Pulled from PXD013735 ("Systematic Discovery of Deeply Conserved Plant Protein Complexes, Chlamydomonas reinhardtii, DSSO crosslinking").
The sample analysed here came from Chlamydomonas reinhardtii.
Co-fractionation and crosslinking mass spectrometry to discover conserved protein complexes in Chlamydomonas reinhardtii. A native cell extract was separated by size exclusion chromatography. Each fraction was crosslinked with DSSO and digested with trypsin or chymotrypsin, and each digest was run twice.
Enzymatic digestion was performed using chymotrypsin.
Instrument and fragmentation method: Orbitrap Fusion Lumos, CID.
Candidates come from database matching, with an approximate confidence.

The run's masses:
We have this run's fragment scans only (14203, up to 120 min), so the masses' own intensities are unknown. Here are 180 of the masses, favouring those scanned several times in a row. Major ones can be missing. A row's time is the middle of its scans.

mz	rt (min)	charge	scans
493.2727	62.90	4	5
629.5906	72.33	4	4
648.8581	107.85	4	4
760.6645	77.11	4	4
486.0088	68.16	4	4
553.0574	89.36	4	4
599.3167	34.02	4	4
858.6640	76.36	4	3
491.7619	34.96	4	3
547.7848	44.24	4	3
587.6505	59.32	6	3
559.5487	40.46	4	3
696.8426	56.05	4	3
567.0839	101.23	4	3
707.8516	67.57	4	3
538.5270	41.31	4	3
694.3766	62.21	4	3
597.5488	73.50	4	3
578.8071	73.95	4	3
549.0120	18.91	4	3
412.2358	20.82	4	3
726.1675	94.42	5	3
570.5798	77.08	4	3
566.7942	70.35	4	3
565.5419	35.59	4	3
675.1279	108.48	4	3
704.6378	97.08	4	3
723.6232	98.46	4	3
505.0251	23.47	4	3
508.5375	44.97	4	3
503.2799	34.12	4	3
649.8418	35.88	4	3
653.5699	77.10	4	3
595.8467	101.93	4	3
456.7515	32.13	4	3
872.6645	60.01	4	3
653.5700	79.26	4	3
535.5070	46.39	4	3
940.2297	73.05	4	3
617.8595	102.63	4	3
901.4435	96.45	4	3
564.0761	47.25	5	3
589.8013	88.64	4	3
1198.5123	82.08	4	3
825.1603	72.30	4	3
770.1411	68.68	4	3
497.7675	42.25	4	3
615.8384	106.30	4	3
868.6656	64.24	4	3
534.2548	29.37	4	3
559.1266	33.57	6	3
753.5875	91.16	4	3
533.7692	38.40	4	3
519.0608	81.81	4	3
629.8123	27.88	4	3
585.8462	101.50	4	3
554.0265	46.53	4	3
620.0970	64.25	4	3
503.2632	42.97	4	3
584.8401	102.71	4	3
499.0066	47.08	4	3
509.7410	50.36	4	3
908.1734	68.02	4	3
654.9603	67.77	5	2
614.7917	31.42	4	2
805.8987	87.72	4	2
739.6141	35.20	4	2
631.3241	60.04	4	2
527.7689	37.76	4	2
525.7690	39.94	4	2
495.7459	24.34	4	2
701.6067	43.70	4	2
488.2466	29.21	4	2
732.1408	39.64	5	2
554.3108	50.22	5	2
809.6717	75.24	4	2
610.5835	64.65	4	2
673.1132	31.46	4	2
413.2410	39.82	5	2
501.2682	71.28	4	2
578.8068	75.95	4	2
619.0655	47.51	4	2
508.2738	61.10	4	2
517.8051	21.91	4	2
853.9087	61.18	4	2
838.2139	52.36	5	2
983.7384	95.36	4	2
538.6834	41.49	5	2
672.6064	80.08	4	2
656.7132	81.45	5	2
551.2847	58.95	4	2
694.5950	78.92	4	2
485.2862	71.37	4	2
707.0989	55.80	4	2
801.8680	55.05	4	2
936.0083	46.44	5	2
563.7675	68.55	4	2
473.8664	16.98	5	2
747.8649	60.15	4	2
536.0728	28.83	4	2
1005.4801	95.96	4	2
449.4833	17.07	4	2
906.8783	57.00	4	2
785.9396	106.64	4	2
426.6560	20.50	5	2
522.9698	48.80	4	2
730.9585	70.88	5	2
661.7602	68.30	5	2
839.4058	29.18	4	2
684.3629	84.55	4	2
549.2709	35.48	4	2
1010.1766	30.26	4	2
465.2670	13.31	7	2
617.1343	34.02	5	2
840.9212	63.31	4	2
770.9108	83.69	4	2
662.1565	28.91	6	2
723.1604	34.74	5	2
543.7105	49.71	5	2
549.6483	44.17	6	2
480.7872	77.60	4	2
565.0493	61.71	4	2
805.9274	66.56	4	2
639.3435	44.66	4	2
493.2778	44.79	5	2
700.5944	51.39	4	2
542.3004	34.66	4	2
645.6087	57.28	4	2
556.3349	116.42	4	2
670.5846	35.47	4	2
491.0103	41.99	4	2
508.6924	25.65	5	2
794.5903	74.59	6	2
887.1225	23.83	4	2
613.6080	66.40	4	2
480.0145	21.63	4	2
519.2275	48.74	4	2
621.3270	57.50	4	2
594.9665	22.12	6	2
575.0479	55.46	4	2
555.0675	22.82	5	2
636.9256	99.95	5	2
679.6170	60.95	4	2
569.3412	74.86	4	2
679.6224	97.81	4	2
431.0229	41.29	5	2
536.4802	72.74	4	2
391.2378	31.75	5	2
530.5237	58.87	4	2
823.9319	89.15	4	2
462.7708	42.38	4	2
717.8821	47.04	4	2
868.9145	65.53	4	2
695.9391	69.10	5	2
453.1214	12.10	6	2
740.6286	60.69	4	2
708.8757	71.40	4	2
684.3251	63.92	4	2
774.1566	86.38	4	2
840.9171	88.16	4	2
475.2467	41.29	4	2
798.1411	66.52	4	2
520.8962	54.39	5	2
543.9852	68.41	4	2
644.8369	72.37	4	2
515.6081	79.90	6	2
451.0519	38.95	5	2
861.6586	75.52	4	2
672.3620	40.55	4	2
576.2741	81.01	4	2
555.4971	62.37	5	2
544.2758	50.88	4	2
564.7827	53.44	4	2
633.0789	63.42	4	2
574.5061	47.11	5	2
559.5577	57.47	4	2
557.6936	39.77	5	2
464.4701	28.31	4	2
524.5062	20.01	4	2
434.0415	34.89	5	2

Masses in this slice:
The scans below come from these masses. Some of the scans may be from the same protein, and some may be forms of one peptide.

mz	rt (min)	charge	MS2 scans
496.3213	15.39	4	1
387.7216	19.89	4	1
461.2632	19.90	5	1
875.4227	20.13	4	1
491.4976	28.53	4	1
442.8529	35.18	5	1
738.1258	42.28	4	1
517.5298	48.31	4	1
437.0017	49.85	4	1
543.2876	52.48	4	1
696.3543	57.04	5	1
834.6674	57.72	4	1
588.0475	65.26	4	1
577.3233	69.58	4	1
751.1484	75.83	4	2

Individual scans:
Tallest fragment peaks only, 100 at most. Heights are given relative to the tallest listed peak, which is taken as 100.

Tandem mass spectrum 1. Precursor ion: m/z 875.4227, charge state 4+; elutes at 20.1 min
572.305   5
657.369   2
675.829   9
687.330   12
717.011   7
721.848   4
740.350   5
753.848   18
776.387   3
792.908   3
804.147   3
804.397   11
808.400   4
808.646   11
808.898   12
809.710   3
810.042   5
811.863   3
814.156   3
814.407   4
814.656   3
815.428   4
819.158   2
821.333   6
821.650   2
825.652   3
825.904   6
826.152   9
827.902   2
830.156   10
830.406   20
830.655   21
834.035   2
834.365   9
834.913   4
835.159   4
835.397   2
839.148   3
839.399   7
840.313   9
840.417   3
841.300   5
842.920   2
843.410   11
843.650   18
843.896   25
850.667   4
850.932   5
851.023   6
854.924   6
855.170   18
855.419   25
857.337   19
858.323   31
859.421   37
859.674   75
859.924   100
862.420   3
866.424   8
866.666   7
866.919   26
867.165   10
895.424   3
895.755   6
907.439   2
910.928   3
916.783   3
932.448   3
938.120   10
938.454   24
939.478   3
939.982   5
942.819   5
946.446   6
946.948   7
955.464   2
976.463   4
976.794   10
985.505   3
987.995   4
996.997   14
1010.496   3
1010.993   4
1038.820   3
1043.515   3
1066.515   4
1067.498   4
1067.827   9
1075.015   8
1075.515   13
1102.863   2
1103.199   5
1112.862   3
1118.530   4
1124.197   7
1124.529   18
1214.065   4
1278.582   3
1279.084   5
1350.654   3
Best hit: KGLSADDKKEYDEKAAKDKERYQKEM(+15.99)ESY
Confidence: 99%
Alternatives: n/a
What each peak is: 859.924: p-64(4+) 2nd isotope, 859.674: p-64(4+) isotope, 859.421: p-64(4+), 866.919: b16-17(2+), 938.454: y22(3+) isotope, 753.848: y11(2+), 1124.529: y28(3+) isotope, 996.997: b18(2+), 1075.515: y17(2+) isotope, 687.330: b7, 804.397: b14(2+), 976.794: y23(3+) isotope, 938.120: y22(3+), 1067.827: y26(3+) isotope, 675.829: b12(2+), 866.424: b16-18(2+), 1075.015: y17(2+), 946.948: y15(2+) isotope, 717.011: y17(3+), 1124.197: y28(3+), 895.755: y21(3+) isotope, 946.446: y15(2+), 1279.084: y20(2+) isotope, 810.042: y19(3+) isotope, 572.305: b6, 740.350: b13(2+), 939.982: b17(2+) isotope, 1214.065: y19(2+), 815.428: b8, 1010.993: y16(2+) isotope, 976.463: y23(3+), 987.995: b18-18(2+), 721.848: y11-64(2+), 1067.498: y26(3+), 1350.654: b12, 939.478: b17(2+), 1010.496: y16(2+), 895.424: y21(3+), 985.505: b25(3+), 1278.582: y20(2+), 809.710: y19(3+), 910.928: y14(2+)

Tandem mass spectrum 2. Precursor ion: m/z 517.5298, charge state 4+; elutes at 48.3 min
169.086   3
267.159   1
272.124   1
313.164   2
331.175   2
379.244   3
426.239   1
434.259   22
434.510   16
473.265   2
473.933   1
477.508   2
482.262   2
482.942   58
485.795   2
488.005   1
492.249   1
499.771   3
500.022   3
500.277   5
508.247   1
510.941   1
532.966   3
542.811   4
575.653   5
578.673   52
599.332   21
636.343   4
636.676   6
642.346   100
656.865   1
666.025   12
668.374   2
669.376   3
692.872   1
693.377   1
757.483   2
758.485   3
Best hit: AAEAQQRLDPIAEKAKAAW
Confidence: 90%
Alternatives: n/a
What each peak is: 642.346: y17(3+), 599.332: y16(3+), 666.025: y18(3+), 575.653: y15(3+), 500.277: y18(4+) 2nd isotope, 542.811: y10(2+), 532.966: y14(3+), 499.771: y18(4+), 500.022: y18(4+) isotope, 272.124: b3, 492.249: b9(2+), 656.865: y12(2+)

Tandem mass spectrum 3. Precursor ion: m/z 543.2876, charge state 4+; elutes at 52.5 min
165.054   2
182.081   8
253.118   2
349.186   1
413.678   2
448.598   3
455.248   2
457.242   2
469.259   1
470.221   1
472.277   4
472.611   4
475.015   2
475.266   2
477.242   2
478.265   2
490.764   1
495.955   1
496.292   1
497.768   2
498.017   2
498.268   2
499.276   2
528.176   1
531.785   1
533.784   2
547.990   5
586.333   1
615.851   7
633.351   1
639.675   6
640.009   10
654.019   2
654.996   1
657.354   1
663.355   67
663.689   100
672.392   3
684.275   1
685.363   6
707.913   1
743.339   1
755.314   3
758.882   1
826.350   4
Best hit: RSVVSIPHGPSIIAARDC(+57.02)AY at M+1
Confidence: 90%
Alternatives: n/a
What each peak is: 663.689: b19(3+) isotope, 663.355: b19(3+), 640.009: b18(3+) isotope, 182.081: y1, 615.851: b12(2+), 639.675: b18(3+), 547.990: b16(3+), 472.611: b14(3+) isotope, 826.350: y7, 472.277: b14(3+), 448.598: b13(3+), 672.392: b13(2+), 755.314: y6, 413.678: y7(2+), 253.118: y2, 586.333: b17(3+), 528.176: y4, 684.275: y5, 496.292: b15(3+) isotope, 495.955: b15(3+), 707.913: b14(2+), 470.221: y8(2+)

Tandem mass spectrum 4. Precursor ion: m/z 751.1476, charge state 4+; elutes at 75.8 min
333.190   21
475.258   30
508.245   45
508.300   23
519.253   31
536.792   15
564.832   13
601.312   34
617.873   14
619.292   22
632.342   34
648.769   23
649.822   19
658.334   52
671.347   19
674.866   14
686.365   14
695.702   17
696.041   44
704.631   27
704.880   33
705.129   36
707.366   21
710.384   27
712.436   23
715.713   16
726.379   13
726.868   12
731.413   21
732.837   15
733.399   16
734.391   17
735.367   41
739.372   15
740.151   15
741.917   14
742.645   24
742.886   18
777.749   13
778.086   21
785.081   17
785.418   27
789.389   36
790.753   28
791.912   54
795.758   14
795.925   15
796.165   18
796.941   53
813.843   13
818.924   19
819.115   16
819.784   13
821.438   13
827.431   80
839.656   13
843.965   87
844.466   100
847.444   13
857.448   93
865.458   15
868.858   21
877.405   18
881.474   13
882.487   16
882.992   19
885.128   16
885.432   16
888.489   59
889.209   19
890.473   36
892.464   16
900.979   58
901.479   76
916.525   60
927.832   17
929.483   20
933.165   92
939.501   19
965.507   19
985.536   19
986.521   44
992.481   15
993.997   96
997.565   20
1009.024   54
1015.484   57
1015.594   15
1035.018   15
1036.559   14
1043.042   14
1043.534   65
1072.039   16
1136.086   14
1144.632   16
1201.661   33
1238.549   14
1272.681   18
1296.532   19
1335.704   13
Best hit: SNAIRESVKSENPGIAFGEVGKVIGEKW
Confidence: 99%
Alternatives: n/a
What each peak is: 844.466: y16(2+) isotope, 993.997: b19(2+), 857.448: b8, 933.165: b27(3+), 843.965: y16(2+), 827.431: b16(2+), 1043.534: b20(2+), 916.525: y8, 1009.024: y19(2+), 791.912: b15(2+), 658.334: b12(2+), 735.367: b14(2+), 890.473: b26(3+), 601.312: b11(2+), 632.342: y5, 1201.661: y11, 519.253: y4, 790.753: b23(3+), 710.384: y13(2+), 508.300: y9(2+), 778.086: y22(3+) isotope, 731.413: y6, 333.190: y2, 929.483: b18(2+), 818.924: b16-17(2+), 985.536: b9, 649.822: b12-17(2+), 965.507: y18(2+), 671.347: b6, 1144.632: y10, 715.713: y20(3+), 1072.039: b21(2+), 536.792: b10(2+), 1035.018: b20-17(2+), 1015.594: y9, 1136.086: b22(2+), 674.866: y12(2+), 777.749: y22(3+), 847.444: b25(3+)

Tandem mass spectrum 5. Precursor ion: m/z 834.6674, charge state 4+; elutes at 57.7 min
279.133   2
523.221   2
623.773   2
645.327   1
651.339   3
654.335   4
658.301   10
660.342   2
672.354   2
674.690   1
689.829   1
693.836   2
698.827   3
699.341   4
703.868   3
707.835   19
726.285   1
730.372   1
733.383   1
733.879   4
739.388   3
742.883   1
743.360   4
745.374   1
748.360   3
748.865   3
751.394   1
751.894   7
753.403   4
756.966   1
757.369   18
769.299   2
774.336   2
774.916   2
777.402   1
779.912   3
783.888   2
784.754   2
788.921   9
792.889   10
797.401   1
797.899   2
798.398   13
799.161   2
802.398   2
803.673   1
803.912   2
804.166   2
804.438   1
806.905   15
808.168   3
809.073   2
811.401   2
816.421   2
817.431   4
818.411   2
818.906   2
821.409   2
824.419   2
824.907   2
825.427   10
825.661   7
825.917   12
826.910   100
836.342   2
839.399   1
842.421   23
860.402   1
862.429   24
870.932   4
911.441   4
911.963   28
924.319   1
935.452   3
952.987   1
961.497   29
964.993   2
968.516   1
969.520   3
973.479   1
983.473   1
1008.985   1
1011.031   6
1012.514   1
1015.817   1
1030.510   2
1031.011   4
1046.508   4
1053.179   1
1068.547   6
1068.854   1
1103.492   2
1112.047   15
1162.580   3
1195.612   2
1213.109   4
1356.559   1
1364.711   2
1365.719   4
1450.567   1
Best hit: no confident match

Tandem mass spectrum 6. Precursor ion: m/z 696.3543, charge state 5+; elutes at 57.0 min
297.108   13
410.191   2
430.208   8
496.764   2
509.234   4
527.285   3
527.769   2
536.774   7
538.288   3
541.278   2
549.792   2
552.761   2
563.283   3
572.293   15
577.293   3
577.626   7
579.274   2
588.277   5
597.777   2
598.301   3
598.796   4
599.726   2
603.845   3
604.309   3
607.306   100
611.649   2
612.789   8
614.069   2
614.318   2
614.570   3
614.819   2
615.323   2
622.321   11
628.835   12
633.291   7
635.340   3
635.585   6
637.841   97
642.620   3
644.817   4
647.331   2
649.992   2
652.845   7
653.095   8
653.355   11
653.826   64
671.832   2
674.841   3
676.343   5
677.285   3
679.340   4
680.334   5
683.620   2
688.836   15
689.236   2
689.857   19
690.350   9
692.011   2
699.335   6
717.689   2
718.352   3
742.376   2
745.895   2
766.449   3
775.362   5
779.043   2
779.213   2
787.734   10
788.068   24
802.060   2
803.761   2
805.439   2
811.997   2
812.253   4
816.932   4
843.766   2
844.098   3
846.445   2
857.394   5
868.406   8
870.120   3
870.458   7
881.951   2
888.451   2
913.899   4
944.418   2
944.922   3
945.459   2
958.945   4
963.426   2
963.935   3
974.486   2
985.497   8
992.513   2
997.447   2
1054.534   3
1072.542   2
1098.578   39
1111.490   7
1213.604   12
Best hit: none found

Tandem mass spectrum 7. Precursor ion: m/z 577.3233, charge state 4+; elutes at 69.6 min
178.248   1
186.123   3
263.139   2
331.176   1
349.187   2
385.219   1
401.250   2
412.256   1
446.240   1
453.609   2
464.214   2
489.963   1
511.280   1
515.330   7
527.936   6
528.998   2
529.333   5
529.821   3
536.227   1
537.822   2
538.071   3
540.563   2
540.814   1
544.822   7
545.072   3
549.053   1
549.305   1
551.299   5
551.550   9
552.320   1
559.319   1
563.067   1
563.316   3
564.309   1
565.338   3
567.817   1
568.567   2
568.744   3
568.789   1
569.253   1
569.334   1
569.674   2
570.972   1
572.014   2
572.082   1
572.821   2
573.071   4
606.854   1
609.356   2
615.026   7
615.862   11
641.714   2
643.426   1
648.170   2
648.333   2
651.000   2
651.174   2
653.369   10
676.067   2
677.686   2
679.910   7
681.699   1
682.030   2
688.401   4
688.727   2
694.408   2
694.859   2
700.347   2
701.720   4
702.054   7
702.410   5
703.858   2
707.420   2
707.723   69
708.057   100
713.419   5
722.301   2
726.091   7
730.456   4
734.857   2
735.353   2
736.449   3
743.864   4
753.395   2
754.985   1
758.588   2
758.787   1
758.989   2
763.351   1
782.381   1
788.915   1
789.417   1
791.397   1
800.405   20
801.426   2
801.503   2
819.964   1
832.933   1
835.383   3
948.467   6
Best hit: GKYDEELIKTAGTVASKGRGIL
Confidence: 99%
Alternatives: n/a
What each peak is: 708.057: y20(3+) isotope, 707.723: y20(3+), 615.862: y13(2+), 653.369: y19(3+), 679.910: y14(2+), 515.330: y5, 615.026: y18(3+), 948.467: b8, 730.456: y7, 573.071: p-17(4+), 565.338: y12(2+), 835.383: b7, 736.449: y15(2+), 186.123: b2, 529.821: y11(2+), 528.998: y16(3+), 453.609: y14(3+), 753.395: b14(2+), 572.821: p-18(4+), 703.858: b13(2+), 722.301: b6, 694.859: b13-18(2+), 572.014: y17(3+), 464.214: b4, 401.250: y8(2+), 349.187: b3, 643.426: y6, 789.417: b15(2+) isotope, 606.854: y13-18(2+), 788.915: b15(2+), 563.067: y21(4+), 331.176: b3-18

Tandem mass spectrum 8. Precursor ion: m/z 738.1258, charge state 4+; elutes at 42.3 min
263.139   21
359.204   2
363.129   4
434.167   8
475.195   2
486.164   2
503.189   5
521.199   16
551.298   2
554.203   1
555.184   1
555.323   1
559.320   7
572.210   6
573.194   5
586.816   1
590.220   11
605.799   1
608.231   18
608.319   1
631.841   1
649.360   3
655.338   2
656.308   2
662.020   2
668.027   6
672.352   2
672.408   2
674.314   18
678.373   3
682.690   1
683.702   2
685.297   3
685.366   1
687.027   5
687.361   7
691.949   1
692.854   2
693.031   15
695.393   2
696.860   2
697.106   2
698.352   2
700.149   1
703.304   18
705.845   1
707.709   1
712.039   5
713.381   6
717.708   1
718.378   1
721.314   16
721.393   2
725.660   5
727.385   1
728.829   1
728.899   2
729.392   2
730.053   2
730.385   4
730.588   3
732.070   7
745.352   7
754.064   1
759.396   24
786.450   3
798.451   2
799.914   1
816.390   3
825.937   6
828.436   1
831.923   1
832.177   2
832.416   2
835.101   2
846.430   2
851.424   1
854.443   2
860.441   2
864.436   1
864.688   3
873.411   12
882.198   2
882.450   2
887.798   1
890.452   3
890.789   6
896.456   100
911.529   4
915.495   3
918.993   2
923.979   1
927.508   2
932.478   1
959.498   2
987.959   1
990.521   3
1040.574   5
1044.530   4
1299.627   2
Best hit: RKRVEQAAQSAAEPQPDTLGAAPEGQPF
Confidence: 90%
Alternatives: n/a
What each peak is: 896.456: b26(3+), 759.396: b22(3+), 263.139: y2, 674.314: y6, 693.031: b19(3+), 873.411: y9, 745.352: y7, 825.937: b15(2+), 713.381: b13(2+), 712.039: b20(3+), 816.390: y8, 1299.627: y13, 656.308: y6-18, 655.338: b18(3+)

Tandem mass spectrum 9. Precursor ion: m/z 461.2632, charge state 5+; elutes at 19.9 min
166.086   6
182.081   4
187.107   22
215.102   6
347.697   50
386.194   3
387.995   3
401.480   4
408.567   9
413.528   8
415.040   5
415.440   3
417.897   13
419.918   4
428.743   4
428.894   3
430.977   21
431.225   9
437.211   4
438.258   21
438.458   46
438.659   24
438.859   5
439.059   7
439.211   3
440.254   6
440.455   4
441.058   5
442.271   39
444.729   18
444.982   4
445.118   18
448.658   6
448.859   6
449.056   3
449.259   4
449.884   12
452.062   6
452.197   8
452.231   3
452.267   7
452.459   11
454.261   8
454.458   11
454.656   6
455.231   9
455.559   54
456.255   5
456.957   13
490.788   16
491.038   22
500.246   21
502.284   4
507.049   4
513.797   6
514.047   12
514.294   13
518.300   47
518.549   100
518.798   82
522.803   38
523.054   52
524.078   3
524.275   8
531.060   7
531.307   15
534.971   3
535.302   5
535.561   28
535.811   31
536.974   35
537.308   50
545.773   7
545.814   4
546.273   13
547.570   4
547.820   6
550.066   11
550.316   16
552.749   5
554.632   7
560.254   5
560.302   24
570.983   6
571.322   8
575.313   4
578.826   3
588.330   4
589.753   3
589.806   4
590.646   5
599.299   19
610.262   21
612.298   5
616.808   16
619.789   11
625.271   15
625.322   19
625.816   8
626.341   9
Best hit: DVQTKKVNTLIRPDGQKKAY
Confidence: 80%
Alternatives: anything else - 20%
What each peak is: 347.697: y6(2+), 537.308: b14(3+) isotope, 438.458: y19(5+) isotope, 536.974: b14(3+), 438.659: y19(5+) 2nd isotope, 187.107: a2, 438.258: y19(5+), 444.729: y8-18(2+), 215.102: b2, 535.302: y14(3+) isotope, 438.859: y19(5+) 3rd isotope, 588.330: y10(2+), 182.081: y1, 534.971: y14(3+)

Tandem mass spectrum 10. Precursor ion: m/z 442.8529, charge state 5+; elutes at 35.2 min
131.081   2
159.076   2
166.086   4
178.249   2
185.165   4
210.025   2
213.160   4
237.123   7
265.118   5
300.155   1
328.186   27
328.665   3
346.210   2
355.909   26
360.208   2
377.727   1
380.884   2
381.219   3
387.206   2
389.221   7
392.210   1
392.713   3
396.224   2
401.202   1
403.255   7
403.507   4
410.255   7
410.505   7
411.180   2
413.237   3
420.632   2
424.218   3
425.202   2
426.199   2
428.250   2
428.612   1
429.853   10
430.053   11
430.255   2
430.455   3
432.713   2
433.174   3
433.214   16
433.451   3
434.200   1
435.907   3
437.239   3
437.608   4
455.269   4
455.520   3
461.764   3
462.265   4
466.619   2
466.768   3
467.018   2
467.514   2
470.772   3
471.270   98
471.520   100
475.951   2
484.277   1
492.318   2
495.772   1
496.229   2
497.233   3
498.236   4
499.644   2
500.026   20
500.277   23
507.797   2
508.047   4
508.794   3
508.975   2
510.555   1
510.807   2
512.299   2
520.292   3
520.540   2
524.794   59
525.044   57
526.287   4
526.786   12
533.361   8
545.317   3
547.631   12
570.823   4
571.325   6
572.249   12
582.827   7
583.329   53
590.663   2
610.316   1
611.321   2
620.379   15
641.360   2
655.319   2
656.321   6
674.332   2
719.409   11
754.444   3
Best hit: unidentified

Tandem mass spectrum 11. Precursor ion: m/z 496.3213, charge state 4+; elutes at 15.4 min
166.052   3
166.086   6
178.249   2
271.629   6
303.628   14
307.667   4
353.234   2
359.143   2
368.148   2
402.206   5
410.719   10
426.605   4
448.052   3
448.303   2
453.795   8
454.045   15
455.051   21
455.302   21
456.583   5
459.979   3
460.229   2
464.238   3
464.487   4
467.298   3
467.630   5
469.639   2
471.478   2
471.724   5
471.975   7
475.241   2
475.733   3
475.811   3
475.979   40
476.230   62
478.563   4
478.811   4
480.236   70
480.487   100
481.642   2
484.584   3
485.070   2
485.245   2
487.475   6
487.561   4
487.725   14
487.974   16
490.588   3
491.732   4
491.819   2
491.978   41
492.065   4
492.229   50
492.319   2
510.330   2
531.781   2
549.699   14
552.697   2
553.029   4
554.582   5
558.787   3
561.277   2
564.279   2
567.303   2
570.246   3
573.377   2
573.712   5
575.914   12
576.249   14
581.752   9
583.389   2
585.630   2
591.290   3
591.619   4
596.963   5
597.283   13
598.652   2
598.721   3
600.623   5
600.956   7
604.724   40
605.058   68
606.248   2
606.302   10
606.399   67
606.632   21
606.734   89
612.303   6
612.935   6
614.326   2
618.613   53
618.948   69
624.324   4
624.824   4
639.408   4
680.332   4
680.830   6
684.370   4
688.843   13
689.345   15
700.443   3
Best hit: AVGVKKPAAKGAAKKKALVF
Confidence: 85%
Alternatives: anything else - 15%
What each peak is: 606.734: b19(3+) isotope, 605.058: y18(3+) isotope, 606.399: b19(3+), 604.724: y18(3+), 455.302: b5, 454.045: y18(4+) isotope, 453.795: y18(4+), 166.086: y1, 467.630: y14(3+) isotope, 492.065: p-17(4+), 478.563: y19(4+), 478.811: y19(4+) isotope, 639.408: b14(2+), 553.029: y16(3+) isotope, 426.605: b14(3+), 700.443: y14(2+), 475.811: b10(2+), 467.298: y14(3+), 573.377: b18(3+), 353.234: y6(2+), 552.697: y16(3+), 583.389: b6, 492.319: p-17(4+) isotope, 491.819: p-18(4+)

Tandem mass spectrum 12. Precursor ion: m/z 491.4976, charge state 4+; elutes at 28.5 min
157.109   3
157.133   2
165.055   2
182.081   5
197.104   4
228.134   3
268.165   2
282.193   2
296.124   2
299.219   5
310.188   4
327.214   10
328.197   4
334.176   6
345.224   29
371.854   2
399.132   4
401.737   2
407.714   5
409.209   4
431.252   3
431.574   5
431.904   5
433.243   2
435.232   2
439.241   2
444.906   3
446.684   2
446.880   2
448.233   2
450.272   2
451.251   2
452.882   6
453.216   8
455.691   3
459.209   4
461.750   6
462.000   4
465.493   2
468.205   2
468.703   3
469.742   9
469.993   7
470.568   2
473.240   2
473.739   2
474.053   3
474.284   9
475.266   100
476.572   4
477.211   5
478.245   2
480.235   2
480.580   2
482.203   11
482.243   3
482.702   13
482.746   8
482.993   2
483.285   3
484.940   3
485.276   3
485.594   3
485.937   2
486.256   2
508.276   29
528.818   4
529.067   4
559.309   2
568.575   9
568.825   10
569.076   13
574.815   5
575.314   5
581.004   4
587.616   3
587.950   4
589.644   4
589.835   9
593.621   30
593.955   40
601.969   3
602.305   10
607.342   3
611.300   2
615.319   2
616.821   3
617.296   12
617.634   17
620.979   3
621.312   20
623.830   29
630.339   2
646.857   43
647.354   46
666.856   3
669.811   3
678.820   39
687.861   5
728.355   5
Best hit: LASM(+15.99)TRGTHAANEVVDKF
Confidence: 65%
Alternatives: RPGQQGHHVAC(+57.02)QVYGVGL - 10%; anything else - 25%
What each peak is (top candidate): 593.955: y16(3+) isotope, 678.820: b13(2+), 593.621: y16(3+), 508.276: y4, 617.634: y17(3+) isotope, 617.296: y17(3+), 453.216: b13(3+) isotope, 452.882: b13(3+), 728.355: b14(2+), 409.209: y3, 669.811: b13-18(2+), 607.342: y5, 371.854: b11(3+), 157.133: a2

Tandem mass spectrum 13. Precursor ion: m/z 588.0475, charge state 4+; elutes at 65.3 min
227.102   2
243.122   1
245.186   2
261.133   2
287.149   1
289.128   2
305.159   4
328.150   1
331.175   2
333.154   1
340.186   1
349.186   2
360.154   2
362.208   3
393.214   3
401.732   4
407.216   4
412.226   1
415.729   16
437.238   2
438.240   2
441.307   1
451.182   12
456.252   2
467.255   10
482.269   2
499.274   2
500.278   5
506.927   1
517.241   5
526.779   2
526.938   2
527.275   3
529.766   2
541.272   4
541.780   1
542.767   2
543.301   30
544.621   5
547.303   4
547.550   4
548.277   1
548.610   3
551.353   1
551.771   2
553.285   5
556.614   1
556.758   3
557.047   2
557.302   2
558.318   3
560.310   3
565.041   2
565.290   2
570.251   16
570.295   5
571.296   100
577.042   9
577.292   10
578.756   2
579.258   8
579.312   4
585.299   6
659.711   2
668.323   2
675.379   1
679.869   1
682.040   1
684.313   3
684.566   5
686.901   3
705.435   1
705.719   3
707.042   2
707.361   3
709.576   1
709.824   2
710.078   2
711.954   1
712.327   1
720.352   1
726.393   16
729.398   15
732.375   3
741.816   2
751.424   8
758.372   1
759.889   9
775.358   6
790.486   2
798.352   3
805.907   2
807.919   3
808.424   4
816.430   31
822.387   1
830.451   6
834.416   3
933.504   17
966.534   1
Best hit: TPRTEPGFKERVEDAFQRW
Confidence: 90%
Alternatives: n/a
What each peak is: 585.299: b5, 517.241: y8-17(2+), 834.416: y13(2+), 732.375: y11(2+), 707.361: y5, 668.323: y10(2+), 456.252: b4, 557.302: a5, 805.907: y12(2+), 548.277: b14(3+), 556.614: y13(3+), 822.387: y6

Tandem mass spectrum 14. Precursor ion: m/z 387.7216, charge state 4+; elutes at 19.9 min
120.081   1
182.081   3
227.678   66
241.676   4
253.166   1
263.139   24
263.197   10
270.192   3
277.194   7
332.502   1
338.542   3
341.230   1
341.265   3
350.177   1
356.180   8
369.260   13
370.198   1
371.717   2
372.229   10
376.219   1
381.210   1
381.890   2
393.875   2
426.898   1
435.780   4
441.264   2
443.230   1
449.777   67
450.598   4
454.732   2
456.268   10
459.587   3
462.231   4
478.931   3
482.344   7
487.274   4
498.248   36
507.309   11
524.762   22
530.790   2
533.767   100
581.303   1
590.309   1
Best hit: LRVIASNKDRNVY
Confidence: 99%
Alternatives: n/a
What each peak is: 533.767: y9(2+), 498.248: y8(2+), 263.139: y2-18, 524.762: y9-18(2+), 369.260: b3, 456.268: b12(3+), 356.180: y9(3+), 277.194: b5(2+), 482.344: b4, 241.676: b4(2+), 270.192: b2, 478.931: y12(3+), 182.081: y1, 341.265: a3, 393.875: y10(3+), 454.732: y7(2+), 590.309: y10(2+), 253.166: b2-17, 332.502: y8(3+), 581.303: y10-18(2+), 426.898: y11(3+)

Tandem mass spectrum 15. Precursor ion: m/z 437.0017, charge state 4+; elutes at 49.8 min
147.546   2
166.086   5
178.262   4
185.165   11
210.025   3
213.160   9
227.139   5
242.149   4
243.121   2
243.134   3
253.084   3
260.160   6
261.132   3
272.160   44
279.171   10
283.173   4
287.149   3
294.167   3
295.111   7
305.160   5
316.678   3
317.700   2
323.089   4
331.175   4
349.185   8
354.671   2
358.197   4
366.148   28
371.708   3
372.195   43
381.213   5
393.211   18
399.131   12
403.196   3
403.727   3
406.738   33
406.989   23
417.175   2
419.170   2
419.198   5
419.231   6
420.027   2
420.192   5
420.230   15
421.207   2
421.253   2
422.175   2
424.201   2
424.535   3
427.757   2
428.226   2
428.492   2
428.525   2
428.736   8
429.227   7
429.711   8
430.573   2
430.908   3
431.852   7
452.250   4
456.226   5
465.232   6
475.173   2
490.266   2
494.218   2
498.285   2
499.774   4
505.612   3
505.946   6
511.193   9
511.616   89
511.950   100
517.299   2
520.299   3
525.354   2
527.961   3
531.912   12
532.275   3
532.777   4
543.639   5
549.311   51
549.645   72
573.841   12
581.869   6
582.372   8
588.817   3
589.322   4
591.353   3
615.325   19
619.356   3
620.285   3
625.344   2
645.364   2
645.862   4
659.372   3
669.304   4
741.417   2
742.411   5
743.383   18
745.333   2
Best hit: VLDKILQEGDKIKVM(+15.99)
Confidence: 95%
Alternatives: n/a
What each peak is: 511.950: y13(3+) isotope, 511.616: y13(3+), 549.645: y14(3+) isotope, 549.311: y14(3+), 393.211: y3, 185.165: a2, 213.160: b2, 532.777: y9(2+) isotope, 589.322: y10(2+) isotope, 588.817: y10(2+), 532.275: y9(2+), 430.908: y11(3+) isotope, 403.727: y7(2+), 645.364: y11(2+), 430.573: y11(3+), 317.700: y5(2+)

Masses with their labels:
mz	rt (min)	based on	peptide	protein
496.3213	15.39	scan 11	AVGVKKPAAKGAAKKKALVF	Large ribosomal subunit protein eL22 (A8JI94)
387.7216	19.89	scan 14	LRVIASNKDRNVY	Large ribosomal subunit protein eL22 (A8JI94)
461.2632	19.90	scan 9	DVQTKKVNTLIRPDGQKKAY (uncertain)	Large ribosomal subunit protein uL23c (A8J239), if the peptide is right
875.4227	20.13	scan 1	KGLSADDKKEYDEKAAKDKERYQKEM(+15.99)ESY	Uncharacterized protein (A8HXE1)
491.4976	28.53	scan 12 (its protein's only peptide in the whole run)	LASM(+15.99)TRGTHAANEVVDKF (uncertain)	COP9 signalosome complex subunit 6 (Q2MJW1), if the peptide is right (rests on one peptide)
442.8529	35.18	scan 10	no label	-
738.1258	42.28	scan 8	RKRVEQAAQSAAEPQPDTLGAAPEGQPF	Ribosomal protein S1 homologue (Q70DX8)
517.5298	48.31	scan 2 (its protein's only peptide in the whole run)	AAEAQQRLDPIAEKAKAAW	Uncharacterized protein (A0A2K3D5P3) (rests on one peptide)
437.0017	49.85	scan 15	VLDKILQEGDKIKVM(+15.99)	Ribosomal protein S1 homologue (Q70DX8)
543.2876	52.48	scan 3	RSVVSIPHGPSIIAARDC(+57.02)AY at M+1	ALDCHL
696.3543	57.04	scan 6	no label	-
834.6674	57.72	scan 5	no label	-
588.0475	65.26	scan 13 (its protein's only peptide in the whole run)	TPRTEPGFKERVEDAFQRW	HD/PDEase domain-containing protein (A0A2K3DFK8) (rests on one peptide)
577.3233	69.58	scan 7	GKYDEELIKTAGTVASKGRGIL	ALDCHL
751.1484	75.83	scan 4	SNAIRESVKSENPGIAFGEVGKVIGEKW	Uncharacterized protein (A8HXE1)

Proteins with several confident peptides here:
- Scans 1 and 4: 2 peptides of Uncharacterized protein (CHLRE_06g261450v5, A8HXE1). These scans cover residues 72-128 of its 179 residues.
- Scans 3 and 7: 2 peptides of Fructose-bisphosphate aldolase 1, chloroplastic (ALDCHL, Q42690). These scans cover residues 28-49 and 166-185 of its 377 residues.
- Scans 8 and 15: 2 peptides of Ribosomal protein S1 homologue (S1, Q70DX8). These scans cover residues 349-363 and 407-434 of its 436 residues.
- Scans 11 and 14: 2 peptides of Large ribosomal subunit protein eL22 (CHLRE_07g357850v5, A8JI94). These scans cover residues 2-21 and 99-111 of its 127 residues.